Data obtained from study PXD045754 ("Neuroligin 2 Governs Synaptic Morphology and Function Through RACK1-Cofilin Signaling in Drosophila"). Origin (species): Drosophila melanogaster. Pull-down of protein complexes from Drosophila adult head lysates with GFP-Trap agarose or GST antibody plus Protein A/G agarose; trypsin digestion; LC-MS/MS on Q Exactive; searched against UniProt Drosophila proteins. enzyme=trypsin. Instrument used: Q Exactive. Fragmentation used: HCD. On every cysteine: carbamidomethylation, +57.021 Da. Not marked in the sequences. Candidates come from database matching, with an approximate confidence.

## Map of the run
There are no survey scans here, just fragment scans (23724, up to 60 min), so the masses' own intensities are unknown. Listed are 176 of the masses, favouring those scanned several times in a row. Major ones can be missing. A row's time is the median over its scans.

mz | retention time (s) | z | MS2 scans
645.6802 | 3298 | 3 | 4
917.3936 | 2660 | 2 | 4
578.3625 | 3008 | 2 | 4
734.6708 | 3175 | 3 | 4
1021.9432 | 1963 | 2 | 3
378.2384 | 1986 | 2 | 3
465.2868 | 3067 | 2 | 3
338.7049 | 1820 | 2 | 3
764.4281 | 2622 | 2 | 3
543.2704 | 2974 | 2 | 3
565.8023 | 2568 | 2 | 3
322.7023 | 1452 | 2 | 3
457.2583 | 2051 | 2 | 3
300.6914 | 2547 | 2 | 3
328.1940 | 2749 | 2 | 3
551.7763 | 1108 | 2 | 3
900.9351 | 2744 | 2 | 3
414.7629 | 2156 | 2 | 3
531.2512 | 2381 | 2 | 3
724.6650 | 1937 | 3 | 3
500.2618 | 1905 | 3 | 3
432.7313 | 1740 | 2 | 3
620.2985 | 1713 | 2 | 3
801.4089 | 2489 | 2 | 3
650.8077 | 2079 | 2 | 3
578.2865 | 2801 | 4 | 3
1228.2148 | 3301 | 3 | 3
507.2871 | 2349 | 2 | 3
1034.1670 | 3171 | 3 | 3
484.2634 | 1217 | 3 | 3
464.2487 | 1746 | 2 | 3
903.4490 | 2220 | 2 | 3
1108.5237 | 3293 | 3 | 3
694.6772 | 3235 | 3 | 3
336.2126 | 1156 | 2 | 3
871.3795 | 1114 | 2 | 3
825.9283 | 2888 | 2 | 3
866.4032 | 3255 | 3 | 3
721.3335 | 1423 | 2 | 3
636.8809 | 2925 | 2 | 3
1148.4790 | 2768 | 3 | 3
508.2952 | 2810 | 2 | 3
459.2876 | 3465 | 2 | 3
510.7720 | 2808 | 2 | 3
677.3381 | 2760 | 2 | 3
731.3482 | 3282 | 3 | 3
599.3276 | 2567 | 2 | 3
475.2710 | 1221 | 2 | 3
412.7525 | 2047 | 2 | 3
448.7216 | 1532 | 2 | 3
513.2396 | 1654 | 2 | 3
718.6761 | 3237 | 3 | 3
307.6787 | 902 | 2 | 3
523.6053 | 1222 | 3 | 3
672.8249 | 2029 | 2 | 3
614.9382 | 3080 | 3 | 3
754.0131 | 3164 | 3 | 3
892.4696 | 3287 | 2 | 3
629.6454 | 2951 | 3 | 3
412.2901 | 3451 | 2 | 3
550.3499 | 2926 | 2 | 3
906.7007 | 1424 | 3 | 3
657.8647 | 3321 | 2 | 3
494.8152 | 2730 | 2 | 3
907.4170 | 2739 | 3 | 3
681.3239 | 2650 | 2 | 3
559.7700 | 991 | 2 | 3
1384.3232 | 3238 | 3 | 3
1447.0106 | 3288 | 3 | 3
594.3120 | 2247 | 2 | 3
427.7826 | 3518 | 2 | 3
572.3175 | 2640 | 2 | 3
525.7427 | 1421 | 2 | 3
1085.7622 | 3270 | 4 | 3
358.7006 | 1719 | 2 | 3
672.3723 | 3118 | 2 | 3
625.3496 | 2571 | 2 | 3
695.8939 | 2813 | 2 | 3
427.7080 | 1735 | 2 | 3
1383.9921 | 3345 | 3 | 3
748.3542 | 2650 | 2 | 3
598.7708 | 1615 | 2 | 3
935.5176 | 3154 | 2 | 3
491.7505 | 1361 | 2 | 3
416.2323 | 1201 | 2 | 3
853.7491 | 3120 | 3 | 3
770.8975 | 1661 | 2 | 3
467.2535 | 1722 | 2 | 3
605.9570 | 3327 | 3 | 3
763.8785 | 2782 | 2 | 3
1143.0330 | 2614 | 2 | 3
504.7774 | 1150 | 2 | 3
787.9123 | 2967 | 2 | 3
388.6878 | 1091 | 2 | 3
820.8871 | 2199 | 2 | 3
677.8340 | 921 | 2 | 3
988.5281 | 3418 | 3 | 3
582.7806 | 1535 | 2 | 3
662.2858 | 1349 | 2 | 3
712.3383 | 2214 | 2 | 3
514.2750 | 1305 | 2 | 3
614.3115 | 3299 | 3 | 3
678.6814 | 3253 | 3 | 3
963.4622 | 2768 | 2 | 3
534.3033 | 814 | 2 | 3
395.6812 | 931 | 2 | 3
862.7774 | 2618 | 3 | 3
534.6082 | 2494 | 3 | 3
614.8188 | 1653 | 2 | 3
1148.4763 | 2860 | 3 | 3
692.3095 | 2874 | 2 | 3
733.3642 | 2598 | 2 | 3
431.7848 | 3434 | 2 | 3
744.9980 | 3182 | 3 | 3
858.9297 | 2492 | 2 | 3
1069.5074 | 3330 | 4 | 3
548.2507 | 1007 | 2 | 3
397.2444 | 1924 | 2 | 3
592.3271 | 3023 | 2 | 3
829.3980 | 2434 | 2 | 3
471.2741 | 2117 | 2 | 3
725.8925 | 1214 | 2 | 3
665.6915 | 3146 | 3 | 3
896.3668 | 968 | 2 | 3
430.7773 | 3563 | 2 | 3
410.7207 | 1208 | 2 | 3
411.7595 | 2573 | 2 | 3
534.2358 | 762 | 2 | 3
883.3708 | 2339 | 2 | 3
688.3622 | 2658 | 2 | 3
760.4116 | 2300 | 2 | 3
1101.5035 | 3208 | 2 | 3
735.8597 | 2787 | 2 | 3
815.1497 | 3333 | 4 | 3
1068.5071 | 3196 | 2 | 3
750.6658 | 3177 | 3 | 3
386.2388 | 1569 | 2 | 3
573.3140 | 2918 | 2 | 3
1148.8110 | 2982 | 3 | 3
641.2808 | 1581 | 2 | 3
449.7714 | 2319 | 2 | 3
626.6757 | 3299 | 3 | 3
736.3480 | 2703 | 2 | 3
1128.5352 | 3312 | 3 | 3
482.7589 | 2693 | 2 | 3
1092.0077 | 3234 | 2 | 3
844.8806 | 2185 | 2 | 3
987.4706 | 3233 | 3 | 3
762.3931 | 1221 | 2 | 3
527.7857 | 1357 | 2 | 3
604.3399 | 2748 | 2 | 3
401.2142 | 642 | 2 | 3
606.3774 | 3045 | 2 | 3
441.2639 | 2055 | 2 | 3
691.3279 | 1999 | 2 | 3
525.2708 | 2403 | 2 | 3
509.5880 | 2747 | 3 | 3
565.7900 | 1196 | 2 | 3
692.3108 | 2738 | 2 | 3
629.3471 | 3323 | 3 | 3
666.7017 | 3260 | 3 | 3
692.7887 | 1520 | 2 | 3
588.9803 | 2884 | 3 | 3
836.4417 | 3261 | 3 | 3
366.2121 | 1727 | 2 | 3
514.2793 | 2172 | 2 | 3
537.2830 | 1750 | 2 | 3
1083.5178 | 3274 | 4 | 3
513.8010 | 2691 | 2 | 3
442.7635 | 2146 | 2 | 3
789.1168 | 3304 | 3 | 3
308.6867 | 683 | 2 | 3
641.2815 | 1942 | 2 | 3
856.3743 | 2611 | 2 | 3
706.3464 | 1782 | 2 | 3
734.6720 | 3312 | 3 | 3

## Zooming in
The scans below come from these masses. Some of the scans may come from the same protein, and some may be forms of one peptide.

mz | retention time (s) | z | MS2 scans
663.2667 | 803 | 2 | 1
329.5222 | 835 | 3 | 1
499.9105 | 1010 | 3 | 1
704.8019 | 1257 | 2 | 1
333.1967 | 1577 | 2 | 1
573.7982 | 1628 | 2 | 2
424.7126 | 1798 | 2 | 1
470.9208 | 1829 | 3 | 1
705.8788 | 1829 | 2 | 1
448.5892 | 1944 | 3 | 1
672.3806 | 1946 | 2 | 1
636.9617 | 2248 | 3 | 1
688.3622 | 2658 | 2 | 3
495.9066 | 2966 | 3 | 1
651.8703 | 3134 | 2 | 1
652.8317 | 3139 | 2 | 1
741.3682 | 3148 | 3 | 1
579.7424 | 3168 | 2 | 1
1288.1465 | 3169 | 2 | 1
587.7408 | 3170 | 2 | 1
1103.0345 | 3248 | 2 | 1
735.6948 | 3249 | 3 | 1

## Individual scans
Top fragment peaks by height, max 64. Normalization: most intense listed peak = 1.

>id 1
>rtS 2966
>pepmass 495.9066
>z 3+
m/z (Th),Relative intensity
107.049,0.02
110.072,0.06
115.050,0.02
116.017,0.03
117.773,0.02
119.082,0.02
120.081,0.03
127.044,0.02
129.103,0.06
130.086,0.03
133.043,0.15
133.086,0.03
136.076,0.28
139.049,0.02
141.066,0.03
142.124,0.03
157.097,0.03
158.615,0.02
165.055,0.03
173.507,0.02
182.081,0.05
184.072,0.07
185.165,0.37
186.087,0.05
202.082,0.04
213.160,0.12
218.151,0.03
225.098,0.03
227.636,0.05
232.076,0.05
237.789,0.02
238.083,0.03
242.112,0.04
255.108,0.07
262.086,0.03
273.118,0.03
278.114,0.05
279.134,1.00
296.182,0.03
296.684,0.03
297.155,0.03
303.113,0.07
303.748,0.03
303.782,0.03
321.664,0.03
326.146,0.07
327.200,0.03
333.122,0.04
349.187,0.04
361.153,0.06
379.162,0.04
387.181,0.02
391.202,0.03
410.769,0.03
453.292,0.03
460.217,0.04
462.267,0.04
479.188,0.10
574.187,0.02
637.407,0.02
Possible peptides: not identified

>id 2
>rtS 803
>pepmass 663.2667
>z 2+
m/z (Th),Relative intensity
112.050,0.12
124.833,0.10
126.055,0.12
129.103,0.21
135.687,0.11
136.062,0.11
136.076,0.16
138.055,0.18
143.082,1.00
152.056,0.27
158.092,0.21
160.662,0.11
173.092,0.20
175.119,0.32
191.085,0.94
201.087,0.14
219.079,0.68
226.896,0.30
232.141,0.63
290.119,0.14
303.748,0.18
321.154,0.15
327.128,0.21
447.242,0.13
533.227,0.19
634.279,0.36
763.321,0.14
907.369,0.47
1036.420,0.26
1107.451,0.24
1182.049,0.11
Possible peptides: {"SMAEGSETGEDGR": "99%"}
Protein: Ubiquinol-cytochrome c reductase complex assembly factor 1 (Uqcc1, Q9VRZ7)
Assigned peaks: 191.09 [a2], 219.08 [b2], 232.14 [y2], 907.37 [y9], 634.28 [y6], 175.12 [y1], 1036.42 [y10], 1107.45 [y11], 158.09 [y1-17], 173.09 [int AE-28], 533.23 [y5], 201.09 [int AE], 290.12 [b3], 763.32 [y7]

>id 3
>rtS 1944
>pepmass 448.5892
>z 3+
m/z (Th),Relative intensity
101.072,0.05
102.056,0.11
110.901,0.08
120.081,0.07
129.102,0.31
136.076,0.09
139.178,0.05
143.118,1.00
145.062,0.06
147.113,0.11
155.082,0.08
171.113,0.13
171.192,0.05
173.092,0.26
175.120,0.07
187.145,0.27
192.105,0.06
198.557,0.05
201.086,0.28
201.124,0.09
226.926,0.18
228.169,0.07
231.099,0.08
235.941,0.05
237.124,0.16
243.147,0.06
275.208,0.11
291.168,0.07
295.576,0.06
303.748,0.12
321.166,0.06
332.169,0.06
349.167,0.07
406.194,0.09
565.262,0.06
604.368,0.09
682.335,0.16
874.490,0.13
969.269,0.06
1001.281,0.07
Possible peptides: {"GIAEVGNVTEVKK": "90%"}
Protein: Glycogen phosphorylase (Glyp, Q9XTL9)
Assigned peaks: 143.12 [a2], 129.10 [y1-18], 171.11 [b2], 275.21 [y2], 147.11 [y1], 102.06 [immonium E], 604.37 [y5]

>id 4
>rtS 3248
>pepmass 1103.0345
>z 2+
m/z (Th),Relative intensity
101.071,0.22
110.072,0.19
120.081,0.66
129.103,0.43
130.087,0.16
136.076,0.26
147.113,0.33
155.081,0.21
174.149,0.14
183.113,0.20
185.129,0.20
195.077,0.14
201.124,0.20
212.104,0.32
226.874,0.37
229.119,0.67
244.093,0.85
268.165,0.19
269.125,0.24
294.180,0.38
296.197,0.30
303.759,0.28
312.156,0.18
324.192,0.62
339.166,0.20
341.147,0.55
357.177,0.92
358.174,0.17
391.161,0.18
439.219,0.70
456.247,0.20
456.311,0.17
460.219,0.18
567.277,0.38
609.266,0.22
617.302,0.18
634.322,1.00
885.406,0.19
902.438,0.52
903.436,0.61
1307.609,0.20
Possible peptides: {"(-17.03)-QVIDQIQGGFFSPGNPNEFK": "90%"}
Protein: Glycogen phosphorylase (Glyp, Q9XTL9)
Assigned peaks: 634.32 [y5], 357.18 [int IDQ], 439.22 [b4], 120.08 [immonium F], 324.19 [b3], 341.15 [int PNE], 902.44 [y8], 129.10 [y1-18], 294.18 [y2], 567.28 [b5], 147.11 [y1], 296.20 [a3], 269.13 [int PGN], 101.07 [immonium Q], 609.27 [int PGNPNE], 183.11 [a2], 456.25 [int VIDQ], 885.41 [y8-17], 391.16 [int NEF], 130.09 [y1-17]

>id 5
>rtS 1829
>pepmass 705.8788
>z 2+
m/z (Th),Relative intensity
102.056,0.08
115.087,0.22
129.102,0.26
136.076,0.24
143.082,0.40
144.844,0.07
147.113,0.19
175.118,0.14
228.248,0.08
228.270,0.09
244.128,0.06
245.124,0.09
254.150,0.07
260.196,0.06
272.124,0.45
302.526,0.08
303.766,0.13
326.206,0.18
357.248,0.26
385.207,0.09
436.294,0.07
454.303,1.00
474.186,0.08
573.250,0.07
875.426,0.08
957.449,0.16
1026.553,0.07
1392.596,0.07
Possible peptides: {"AAEIVKDDDPPIK": "99%"}
Protein: Protein disulfide-isomerase (Q9TWZ1)
Assigned peaks: 454.30 [y4], 272.12 [b3], 143.08 [b2], 357.25 [y3], 129.10 [y1-18], 115.09 [a2], 147.11 [y1], 957.45 [b9], 385.21 [b4], 102.06 [immonium E], 474.19 [int KDDD], 436.29 [y4-18], 1026.55 [y9], 260.20 [y2], 244.13 [a3]

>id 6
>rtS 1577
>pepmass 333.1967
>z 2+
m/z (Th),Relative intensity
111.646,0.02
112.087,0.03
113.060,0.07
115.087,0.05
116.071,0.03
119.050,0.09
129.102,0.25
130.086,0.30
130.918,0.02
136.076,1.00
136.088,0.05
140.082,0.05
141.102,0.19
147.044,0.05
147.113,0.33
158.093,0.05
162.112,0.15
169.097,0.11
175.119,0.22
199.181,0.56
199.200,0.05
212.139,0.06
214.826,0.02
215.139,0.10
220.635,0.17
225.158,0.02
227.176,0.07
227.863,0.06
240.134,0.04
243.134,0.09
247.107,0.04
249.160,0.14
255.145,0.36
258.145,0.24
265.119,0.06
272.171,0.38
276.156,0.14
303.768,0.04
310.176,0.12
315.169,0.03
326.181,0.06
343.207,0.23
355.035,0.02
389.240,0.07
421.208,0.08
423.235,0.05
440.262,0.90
Possible peptides: unassigned

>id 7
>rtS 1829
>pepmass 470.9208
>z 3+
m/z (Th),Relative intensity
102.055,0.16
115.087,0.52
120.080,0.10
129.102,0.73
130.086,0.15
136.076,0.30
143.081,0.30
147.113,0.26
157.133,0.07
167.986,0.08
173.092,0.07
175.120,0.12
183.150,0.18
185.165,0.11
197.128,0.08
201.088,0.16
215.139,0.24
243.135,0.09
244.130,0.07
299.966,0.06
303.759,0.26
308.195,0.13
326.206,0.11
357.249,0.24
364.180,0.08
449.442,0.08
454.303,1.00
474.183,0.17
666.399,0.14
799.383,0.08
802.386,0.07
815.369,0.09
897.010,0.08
The same neutral mass as scan 5, in a different charge state and at about the same time. Shared peaks include that scan's b2, y1, y3 and y4.
Possible peptides: {"AAEIVKDDDPPIK": "90%"}
Protein: Protein disulfide-isomerase (Q9TWZ1)
Assigned peaks: 454.30 [y4], 129.10 [y1-18], 115.09 [a2], 143.08 [b2], 147.11 [y1], 215.14 [int EI-28], 357.25 [y3], 474.18 [int KDDD], 102.06 [immonium E], 201.09 [int AE], 130.09 [y1-17], 308.20 [int PPI], 243.14 [int EI], 799.38 [y7], 173.09 [int AE-28], 244.13 [a3]

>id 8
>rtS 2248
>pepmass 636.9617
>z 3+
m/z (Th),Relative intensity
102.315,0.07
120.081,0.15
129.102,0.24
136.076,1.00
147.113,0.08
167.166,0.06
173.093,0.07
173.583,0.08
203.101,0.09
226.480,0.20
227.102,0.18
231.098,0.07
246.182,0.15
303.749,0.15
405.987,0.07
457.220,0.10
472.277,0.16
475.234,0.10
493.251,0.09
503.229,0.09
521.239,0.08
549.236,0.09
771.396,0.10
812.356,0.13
Possible peptides: {"KGYNAYDYYNANPEVK": "90%"}
Protein: Glycogen phosphorylase (Glyp, Q9XTL9)
Assigned peaks: 136.08 [immonium Y], 129.10 [y1-18], 227.10 [int PE], 472.28 [y4], 246.18 [y2], 812.36 [b7], 771.40 [y7], 147.11 [y1]

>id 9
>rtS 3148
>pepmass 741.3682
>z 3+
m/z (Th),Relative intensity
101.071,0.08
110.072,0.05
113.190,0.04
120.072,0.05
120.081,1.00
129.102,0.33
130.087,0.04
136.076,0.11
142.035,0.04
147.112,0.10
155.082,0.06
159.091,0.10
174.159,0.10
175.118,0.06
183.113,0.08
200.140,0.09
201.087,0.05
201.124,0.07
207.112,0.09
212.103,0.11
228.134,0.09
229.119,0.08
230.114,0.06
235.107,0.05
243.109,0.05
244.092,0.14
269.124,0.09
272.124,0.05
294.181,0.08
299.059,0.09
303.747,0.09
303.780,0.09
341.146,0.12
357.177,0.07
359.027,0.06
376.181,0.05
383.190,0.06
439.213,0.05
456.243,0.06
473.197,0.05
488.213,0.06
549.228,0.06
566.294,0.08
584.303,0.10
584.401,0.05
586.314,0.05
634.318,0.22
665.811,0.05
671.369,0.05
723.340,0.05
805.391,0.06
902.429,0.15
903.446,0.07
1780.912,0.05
Relative to scan 4, this peptide measures about 17.03 Da heavier. Shared peaks include scan 4's y1, y2, y5 and y8. Shifted by that mass: scan 4's b4 to 456.24, b5 to 584.30.
Possible peptides: {"QVIDQIQGGFFSPGNPNEFK": "90%"}
Protein: Glycogen phosphorylase (Glyp, Q9XTL9)
Assigned peaks: 120.08 [immonium F], 129.10 [y1-18], 634.32 [y5], 902.43 [y8], 244.09 [int DQ], 341.15 [int PNE], 212.10 [int NP], 584.30 [b5], 147.11 [y1], 207.11 [int FS-28], 269.12 [int PGN], 200.14 [a2], 228.13 [b2], 101.07 [a1], 294.18 [y2], 566.29 [b5-18], 229.12 [int ID], 357.18 [int IDQ], 201.12 [int ID-28], 805.39 [y7], 488.21 [int PNEF], 456.24 [b4], 155.08 [int PG], 243.11 [int QGG], 235.11 [int FS], 439.21 [b4-17], 130.09 [y1-17]

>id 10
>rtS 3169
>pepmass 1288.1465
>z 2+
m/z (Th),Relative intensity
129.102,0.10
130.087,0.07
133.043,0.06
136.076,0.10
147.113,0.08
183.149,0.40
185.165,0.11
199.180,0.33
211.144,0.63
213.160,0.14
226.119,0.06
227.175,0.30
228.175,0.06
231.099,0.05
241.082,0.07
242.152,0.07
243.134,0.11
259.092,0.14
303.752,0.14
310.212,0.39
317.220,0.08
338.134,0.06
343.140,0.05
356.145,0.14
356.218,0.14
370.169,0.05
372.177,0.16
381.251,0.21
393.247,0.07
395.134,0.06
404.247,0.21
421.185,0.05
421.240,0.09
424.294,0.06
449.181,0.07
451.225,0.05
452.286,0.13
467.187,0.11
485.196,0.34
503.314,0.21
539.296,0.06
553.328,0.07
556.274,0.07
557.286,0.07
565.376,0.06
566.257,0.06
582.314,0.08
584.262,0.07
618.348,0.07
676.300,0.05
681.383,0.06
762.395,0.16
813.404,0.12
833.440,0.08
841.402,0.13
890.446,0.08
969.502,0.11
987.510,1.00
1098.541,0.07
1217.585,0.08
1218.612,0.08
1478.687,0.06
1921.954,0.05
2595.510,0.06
Possible peptides: {"LLEEPLVAAYCVTEPGAGSDVSGIK": "98%"}
Protein: Medium-chain specific acyl-CoA dehydrogenase, mitochondrial (Mcad, Q9VSA3)
Assigned peaks: 987.51 [y11], 310.21 [int PLV], 485.20 [int PGAGSD], 199.18 [a2], 227.18 [b2], 381.25 [int PLVA], 503.31 [y5], 404.25 [y4], 372.18 [int LEE], 762.40 [y8], 356.22 [b3], 356.15 [int EEP], 452.29 [int PLVAA], 969.50 [y11-18], 136.08 [immonium Y], 129.10 [y1-18], 582.31 [b5], 833.44 [y9], 317.22 [y3], 890.45 [y10], 147.11 [y1], 1217.59 [y13], 618.35 [y6], 130.09 [y1-17], 242.15 [int VAA], 1098.54 [y12-18], 338.13 [int EEP-18], 226.12 [int PGA], 133.04 [immonium C(cam)], 370.17 [int PGAGS]

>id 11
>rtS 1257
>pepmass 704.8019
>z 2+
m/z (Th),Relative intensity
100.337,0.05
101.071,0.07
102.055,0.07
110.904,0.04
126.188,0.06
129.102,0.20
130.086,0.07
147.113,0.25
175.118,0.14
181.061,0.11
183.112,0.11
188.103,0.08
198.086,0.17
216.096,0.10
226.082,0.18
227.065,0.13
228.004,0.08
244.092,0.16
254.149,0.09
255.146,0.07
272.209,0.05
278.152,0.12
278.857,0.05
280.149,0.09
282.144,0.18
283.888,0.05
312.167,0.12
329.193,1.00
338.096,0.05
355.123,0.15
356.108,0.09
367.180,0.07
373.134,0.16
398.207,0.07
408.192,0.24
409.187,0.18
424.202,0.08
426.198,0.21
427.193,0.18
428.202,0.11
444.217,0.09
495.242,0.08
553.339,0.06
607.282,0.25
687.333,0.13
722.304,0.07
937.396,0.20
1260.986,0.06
Possible peptides: {"QDEVSQDYN(+0.98)GPR": "99%"}
Protein: Protein disulfide-isomerase (Q9TWZ1)
Assigned peaks: 329.19 [y3], 607.28 [y5], 937.40 [y8], 226.08 [b2-18], 427.19 [y4-17], 244.09 [b2], 373.13 [b3], 355.12 [b3-18], 175.12 [y1], 227.07 [b2-17], 312.17 [y3-17], 216.10 [a2], 356.11 [b3-17], 444.22 [y4], 101.07 [a1], 102.06 [immonium E], 255.15 [y2-17], 722.30 [y6]

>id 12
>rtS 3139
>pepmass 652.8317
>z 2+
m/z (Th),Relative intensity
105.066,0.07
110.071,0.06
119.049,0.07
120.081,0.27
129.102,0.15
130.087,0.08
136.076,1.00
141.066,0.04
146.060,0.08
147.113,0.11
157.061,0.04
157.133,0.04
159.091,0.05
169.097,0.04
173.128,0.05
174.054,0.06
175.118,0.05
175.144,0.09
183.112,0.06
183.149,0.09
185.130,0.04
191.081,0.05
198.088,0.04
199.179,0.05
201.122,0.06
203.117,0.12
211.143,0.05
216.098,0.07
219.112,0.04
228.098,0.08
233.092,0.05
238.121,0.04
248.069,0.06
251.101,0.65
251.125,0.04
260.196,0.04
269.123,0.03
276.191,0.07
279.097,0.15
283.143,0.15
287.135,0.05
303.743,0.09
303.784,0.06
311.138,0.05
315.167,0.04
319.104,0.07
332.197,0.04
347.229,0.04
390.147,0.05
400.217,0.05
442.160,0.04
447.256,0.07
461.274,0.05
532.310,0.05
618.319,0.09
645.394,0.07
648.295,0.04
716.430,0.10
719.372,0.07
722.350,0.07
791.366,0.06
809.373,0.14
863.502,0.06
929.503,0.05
Possible peptides: {"DYYFALANTVK": "99%"}
Protein: Glycogen phosphorylase (Glyp, Q9XTL9)
Assigned peaks: 136.08 [immonium Y], 251.10 [a2], 120.08 [immonium F], 279.10 [b2], 283.14 [int YF-28], 129.10 [y1-18], 147.11 [y1], 716.43 [y7], 130.09 [y1-17], 645.39 [y6], 216.10 [int NT], 863.50 [y8], 201.12 [int TV], 183.11 [int TV-18], 173.13 [int TV-28], 287.14 [int ANT], 400.22 [int LANT], 311.14 [int YF], 461.27 [y4], 532.31 [y5], 347.23 [y3], 185.13 [int AL], 219.11 [int FA], 332.20 [int FAL], 442.16 [b3], 157.13 [int AL-28], 198.09 [int NT-18], 315.17 [int NTV], 269.12 [int ANT-18]

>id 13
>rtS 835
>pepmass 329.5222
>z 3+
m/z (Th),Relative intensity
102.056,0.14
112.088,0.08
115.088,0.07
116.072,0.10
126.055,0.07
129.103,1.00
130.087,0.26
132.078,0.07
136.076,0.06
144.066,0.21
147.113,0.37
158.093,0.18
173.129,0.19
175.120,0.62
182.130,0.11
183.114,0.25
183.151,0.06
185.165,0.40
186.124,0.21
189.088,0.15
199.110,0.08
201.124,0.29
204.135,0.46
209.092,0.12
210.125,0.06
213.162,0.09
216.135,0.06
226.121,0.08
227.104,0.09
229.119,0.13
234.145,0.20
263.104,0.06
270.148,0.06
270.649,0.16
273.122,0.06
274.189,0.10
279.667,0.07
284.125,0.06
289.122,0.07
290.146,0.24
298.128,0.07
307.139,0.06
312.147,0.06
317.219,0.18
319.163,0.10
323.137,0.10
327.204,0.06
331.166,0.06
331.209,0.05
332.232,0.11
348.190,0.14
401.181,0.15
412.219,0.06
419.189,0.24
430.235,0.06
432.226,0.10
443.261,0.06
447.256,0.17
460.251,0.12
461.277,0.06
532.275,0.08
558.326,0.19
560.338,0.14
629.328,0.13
Possible peptides: {"VIDTPEGKK": "98%"}
Protein: Glycogen phosphorylase (Glyp, Q9XTL9)
Assigned peaks: 129.10 [y1-18], 185.17 [a2], 147.11 [y1], 130.09 [y1-17], 558.33 [y5], 102.06 [immonium E], 332.23 [y3], 213.16 [b2], 279.67 [y5^2], 461.28 [y4], 412.22 [b8-17^2], 443.26 [y4-18]

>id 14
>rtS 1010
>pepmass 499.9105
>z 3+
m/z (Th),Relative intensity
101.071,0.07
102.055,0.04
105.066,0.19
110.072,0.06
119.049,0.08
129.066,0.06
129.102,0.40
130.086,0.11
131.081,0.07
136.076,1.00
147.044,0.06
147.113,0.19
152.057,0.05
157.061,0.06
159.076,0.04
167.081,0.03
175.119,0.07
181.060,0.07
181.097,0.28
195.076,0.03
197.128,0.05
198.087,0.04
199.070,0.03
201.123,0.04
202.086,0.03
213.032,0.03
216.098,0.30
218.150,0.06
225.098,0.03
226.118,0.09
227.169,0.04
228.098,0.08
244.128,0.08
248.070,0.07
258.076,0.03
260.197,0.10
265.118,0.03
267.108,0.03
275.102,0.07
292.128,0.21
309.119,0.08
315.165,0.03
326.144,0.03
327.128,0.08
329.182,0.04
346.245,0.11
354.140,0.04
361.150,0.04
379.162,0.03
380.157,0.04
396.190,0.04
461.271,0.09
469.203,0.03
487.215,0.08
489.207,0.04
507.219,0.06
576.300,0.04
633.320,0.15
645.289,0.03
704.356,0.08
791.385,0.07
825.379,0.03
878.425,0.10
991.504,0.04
Possible peptides: {"YQSQLSSAGDDKAK": "99%"}
Protein: ATP synthase F(1) complex subunit delta, mitochondrial (ATPsyndelta, Q9W2X6)
Assigned peaks: 136.08 [immonium Y], 129.10 [y1-18], 216.10 [int QS], 292.13 [b2], 147.11 [y1], 633.32 [y6], 346.25 [y3], 130.09 [y1-17], 878.43 [y9], 461.27 [y4], 704.36 [y7], 244.13 [int DK], 101.07 [immonium Q], 131.08 [int SA-28], 275.10 [b2-17], 791.39 [y8], 507.22 [b4], 218.15 [y2], 129.07 [int AG], 201.12 [y2-17], 361.15 [b3-18], 159.08 [int SA], 198.09 [int QS-18], 489.21 [b4-18], 576.30 [y5], 991.50 [y10], 329.18 [int SQL], 379.16 [b3], 315.17 [int DKA]

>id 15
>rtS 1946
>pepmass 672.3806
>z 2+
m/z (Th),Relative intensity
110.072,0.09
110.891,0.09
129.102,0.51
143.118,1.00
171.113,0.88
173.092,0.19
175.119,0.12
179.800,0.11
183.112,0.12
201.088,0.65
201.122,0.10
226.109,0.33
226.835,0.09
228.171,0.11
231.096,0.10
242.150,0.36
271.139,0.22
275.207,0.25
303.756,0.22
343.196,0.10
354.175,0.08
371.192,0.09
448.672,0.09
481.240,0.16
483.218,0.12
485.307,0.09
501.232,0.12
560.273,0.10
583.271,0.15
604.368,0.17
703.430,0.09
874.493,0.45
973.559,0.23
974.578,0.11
Same neutral mass as scan 3, at another charge and at about the same time. Recurring here: that scan's b2, y2 and y5.
Possible peptides: {"GIAEVGNVTEVKK": "99%"}
Protein: Glycogen phosphorylase (Glyp, Q9XTL9)
Assigned peaks: 143.12 [a2], 171.11 [b2], 201.09 [int AE], 129.10 [y1-18], 874.49 [y8], 242.15 [b3], 275.21 [y2], 973.56 [y9], 271.14 [int VGN], 173.09 [int AE-28], 604.37 [y5], 183.11 [int VT-18], 228.17 [int VK], 343.20 [a4], 231.10 [int TE], 201.12 [int VT], 703.43 [y6], 485.31 [y4-18], 371.19 [b4]

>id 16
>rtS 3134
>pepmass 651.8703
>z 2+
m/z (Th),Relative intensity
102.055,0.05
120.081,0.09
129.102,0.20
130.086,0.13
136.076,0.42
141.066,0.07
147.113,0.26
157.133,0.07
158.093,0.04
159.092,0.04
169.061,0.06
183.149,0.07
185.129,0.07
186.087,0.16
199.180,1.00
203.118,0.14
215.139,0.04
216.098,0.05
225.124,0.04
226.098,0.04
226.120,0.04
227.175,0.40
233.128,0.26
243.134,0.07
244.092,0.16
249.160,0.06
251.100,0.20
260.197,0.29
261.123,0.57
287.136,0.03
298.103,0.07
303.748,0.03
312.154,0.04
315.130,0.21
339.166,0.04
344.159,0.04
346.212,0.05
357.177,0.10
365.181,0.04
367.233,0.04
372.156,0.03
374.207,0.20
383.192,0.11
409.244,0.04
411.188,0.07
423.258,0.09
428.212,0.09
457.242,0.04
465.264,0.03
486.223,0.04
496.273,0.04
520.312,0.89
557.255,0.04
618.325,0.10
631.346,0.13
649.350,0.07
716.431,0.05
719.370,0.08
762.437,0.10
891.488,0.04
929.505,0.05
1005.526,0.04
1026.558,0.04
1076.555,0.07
Possible peptides: {"LLANELEPYIK": "99%"}
Protein: Protein disulfide-isomerase (Q9TWZ1)
Assigned peaks: 199.18 [a2], 520.31 [y4], 261.12 [int PY], 136.08 [immonium Y], 227.18 [b2], 260.20 [y2], 233.13 [int PY-28], 147.11 [y1], 315.13 [int ANE], 129.10 [y1-18], 374.21 [int PYI], 244.09 [int NE], 186.09 [int AN], 130.09 [y1-17], 631.35 [y5-18], 762.44 [y6], 357.18 [int NEL], 428.21 [int LANE], 423.26 [y3], 157.13 [int LA-28], 649.35 [y5], 1076.56 [y9], 243.13 [int EL], 185.13 [int LA], 216.10 [int NE-28], 102.06 [immonium E], 891.49 [y7], 1005.53 [y8], 215.14 [int EL-28], 158.09 [int AN-28], 339.17 [int NEL-18], 225.12 [int EL-18]
Likely interfering peptide: FMPPITPSTWK/2 at m/z 652.84, with 618.33 [y5], 719.37 [y6], 929.51 [y8], 1026.56 [y9]

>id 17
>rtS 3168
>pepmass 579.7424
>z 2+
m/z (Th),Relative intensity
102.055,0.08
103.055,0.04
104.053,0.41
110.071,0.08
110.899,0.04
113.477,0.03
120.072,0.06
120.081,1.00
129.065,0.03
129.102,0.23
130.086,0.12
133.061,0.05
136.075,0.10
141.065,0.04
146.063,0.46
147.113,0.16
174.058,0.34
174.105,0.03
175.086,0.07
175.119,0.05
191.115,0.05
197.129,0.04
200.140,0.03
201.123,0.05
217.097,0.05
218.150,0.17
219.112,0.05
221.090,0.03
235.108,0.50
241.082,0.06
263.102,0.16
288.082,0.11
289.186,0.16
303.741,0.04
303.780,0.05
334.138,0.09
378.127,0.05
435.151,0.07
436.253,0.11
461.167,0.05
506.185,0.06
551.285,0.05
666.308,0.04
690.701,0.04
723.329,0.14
Possible peptides: {"(+42.01)-MDFGDDFAAK": "99%"}
Protein: Clathrin light chain (Clc, Q9VWA1)
Assigned peaks: 120.08 [immonium F], 235.11 [int DF-28], 146.06 [a1], 104.05 [immonium M], 174.06 [b1], 129.10 [y1-18], 218.15 [y2], 289.19 [y3], 263.10 [int DF], 147.11 [y1], 723.33 [y7], 130.09 [y1-17], 436.25 [y4], 288.08 [int GDD], 334.14 [int DFA], 435.15 [int DFGD], 201.12 [y2-17], 378.13 [int DDF], 551.29 [y5], 219.11 [int FA], 666.31 [y6], 200.14 [y2-18]

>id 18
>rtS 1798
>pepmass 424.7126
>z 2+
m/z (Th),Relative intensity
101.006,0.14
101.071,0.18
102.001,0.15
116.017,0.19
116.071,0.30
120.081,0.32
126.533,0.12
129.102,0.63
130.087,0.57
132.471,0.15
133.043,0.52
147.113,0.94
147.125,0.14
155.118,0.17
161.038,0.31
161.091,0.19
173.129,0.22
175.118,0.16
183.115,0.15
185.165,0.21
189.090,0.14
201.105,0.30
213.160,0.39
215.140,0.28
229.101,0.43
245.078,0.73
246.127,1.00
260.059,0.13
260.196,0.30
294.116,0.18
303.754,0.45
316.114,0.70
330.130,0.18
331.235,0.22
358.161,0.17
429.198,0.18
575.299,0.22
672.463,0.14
Possible peptides: {"CLDEALK": "70%"}
Protein: Medium-chain specific acyl-CoA dehydrogenase, mitochondrial (Mcad, Q9VSA3), if the peptide is right
Assigned peaks: 246.13 [a2], 147.11 [y1], 316.11 [int DEA], 129.10 [y1-18], 130.09 [y1-17], 133.04 [a1], 260.20 [y2], 575.30 [y5], 331.24 [y3], 429.20 [int LDEA], 358.16 [int LDE]

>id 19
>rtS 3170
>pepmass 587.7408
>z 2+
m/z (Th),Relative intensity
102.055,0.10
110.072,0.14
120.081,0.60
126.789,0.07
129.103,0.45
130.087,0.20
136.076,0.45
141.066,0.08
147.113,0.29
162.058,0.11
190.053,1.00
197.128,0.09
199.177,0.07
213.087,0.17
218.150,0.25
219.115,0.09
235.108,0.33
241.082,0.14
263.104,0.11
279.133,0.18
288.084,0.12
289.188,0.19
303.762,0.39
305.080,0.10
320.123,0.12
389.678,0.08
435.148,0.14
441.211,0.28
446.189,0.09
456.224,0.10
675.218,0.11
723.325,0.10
Relative to scan 17, this peptide measures about 16.00 Da heavier. The peaks in common include scan 17's y1, y2, y3 and y7. Shifted by that mass: that scan's b1 to 190.05.
Possible peptides: {"(+42.01)-M(+15.99)DFGDDFAAK": "99%"}
Protein: Clathrin light chain (Clc, Q9VWA1)
Assigned peaks: 190.05 [b1], 120.08 [immonium F], 129.10 [y1-18], 235.11 [int DF-28], 147.11 [y1], 218.15 [y2], 130.09 [y1-17], 289.19 [y3], 241.08 [b2-64], 435.15 [int DFGD], 288.08 [int GDD], 320.12 [int DFG], 263.10 [int DF], 162.06 [a1], 305.08 [b2], 723.33 [y7], 219.12 [int FA]

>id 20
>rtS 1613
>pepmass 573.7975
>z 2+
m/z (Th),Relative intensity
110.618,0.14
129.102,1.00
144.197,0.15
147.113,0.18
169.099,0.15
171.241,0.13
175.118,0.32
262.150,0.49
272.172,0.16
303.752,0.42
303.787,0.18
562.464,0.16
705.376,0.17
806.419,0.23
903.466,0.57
Possible peptides: {"KDPTANFTPR": "99%"}
Protein: Glycogen phosphorylase (Glyp, Q9XTL9)
Assigned peaks: 903.47 [y8], 175.12 [y1], 806.42 [y7], 705.38 [y6], 272.17 [y2]

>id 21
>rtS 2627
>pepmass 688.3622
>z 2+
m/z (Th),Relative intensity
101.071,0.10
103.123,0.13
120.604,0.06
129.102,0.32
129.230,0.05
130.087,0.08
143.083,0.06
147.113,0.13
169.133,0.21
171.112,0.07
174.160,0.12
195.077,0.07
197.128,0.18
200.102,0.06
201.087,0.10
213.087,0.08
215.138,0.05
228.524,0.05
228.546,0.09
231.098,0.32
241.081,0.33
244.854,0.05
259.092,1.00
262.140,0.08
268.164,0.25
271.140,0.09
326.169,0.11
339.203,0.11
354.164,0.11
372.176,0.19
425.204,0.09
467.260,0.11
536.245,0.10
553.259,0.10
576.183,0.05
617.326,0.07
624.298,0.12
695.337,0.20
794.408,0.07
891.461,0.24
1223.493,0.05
Possible peptides: {"EEIIPVAAQYDK": "99%"}
Protein: Medium-chain specific acyl-CoA dehydrogenase, mitochondrial (Mcad, Q9VSA3)
Assigned peaks: 259.09 [b2], 241.08 [b2-18], 129.10 [y1-18], 231.10 [a2], 268.16 [int PVA], 891.46 [y8], 169.13 [int PV-28], 695.34 [y6], 372.18 [b3], 197.13 [int PV], 147.11 [y1], 624.30 [y5], 339.20 [int PVAA], 467.26 [int PVAAQ], 354.16 [b3-18], 101.07 [immonium Q], 553.26 [y4], 271.14 [int AAQ], 425.20 [y3], 130.09 [y1-17], 262.14 [y2], 794.41 [y7], 171.11 [int VA], 143.08 [int AA], 200.10 [int AQ]

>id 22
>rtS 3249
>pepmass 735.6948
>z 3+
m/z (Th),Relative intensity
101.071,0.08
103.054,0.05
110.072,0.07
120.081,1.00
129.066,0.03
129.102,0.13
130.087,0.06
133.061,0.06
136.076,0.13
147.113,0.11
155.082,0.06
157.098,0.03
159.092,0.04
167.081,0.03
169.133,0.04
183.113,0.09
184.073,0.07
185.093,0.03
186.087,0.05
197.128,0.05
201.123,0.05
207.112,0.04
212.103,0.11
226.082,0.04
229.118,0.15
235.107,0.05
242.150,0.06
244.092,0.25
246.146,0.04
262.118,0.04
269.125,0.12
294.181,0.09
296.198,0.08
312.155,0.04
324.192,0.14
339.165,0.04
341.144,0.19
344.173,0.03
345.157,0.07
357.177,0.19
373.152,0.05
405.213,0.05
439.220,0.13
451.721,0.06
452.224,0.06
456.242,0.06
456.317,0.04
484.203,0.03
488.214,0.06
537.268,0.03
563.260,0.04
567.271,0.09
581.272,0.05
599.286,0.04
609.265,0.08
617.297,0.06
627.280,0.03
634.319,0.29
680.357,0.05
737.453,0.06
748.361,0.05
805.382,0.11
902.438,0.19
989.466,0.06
Same neutral mass as scan 4, at another charge and at about the same time. Shared peaks include scan 4's b3, b4, b5, y1, y2, y5 and y8.
Possible peptides: {"(-17.03)-QVIDQIQGGFFSPGNPNEFK": "99%"}
Protein: Glycogen phosphorylase (Glyp, Q9XTL9)
Assigned peaks: 120.08 [immonium F], 634.32 [y5], 244.09 [int DQ], 902.44 [y8], 357.18 [int IDQ], 341.14 [int PNE], 229.12 [int ID], 324.19 [b3], 129.10 [y1-18], 439.22 [b4], 269.13 [int PGN], 805.38 [y7], 147.11 [y1], 212.10 [int NP], 183.11 [a2], 567.27 [b5], 294.18 [y2], 609.27 [int PGNPNE], 296.20 [a3], 101.07 [immonium Q], 155.08 [int PG], 488.21 [int PNEF], 617.30 [y5-17], 130.09 [y1-17], 989.47 [y9], 452.22 [y8^2 13C], 451.72 [y8^2], 456.24 [int VIDQ], 242.15 [int QI], 748.36 [y6], 235.11 [int FS], 680.36 [b6], 405.21 [y3-18], 186.09 [int QG], 201.12 [int ID-28], 207.11 [int FS-28], 262.12 [int GGF], 167.08 [int SP-18], 537.27 [y4], 185.09 [int SP], 157.10 [int SP-28]

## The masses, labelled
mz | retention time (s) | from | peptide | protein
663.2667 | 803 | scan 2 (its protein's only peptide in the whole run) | SMAEGSETGEDGR | Uqcc1 (rests on one peptide)
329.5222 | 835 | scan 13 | VIDTPEGKK | Glyp
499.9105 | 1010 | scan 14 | YQSQLSSAGDDKAK | ATPsyndelta
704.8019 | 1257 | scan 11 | QDEVSQDYN(+0.98)GPR | Protein disulfide-isomerase (Q9TWZ1)
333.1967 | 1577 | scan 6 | unknown | -
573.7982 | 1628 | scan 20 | KDPTANFTPR | Glyp
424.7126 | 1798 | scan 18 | CLDEALK (uncertain) | Mcad, if the peptide is right
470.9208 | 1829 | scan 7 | AAEIVKDDDPPIK | Protein disulfide-isomerase (Q9TWZ1)
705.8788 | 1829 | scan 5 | AAEIVKDDDPPIK | Protein disulfide-isomerase (Q9TWZ1)
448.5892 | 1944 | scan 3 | GIAEVGNVTEVKK | Glyp
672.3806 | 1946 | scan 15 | GIAEVGNVTEVKK | Glyp
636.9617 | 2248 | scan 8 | KGYNAYDYYNANPEVK | Glyp
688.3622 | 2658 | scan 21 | EEIIPVAAQYDK | Mcad
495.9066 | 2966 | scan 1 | unknown | -
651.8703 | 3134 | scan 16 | LLANELEPYIK | Protein disulfide-isomerase (Q9TWZ1)
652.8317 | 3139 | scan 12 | DYYFALANTVK | Glyp
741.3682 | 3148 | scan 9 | QVIDQIQGGFFSPGNPNEFK | Glyp
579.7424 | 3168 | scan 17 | (+42.01)-MDFGDDFAAK | Clc
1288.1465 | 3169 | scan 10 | LLEEPLVAAYCVTEPGAGSDVSGIK | Mcad
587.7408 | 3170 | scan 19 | (+42.01)-M(+15.99)DFGDDFAAK | Clc
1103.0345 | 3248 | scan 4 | (-17.03)-QVIDQIQGGFFSPGNPNEFK | Glyp
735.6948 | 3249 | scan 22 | (-17.03)-QVIDQIQGGFFSPGNPNEFK | Glyp

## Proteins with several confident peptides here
- Scans 3, 4, 8, 9, 12, 13, 15, 20 and 22: 6 peptides of Glycogen phosphorylase (Glyp, Q9XTL9). These scans cover residues 18-30, 51-61, 207-215, 593-602 and 725-760 of its 844 residues.
- Scans 5, 7, 11 and 16: 3 peptides of Protein disulfide-isomerase (Q9TWZ1). These scans cover residues 64-76, 106-117 and 344-354 of its 489 residues.
- Scans 10 and 21: 2 peptides of Medium-chain specific acyl-CoA dehydrogenase, mitochondrial (Mcad, Q9VSA3). These scans cover residues 54-65 and 145-169 of its 419 residues. Scan 18 may belong here too.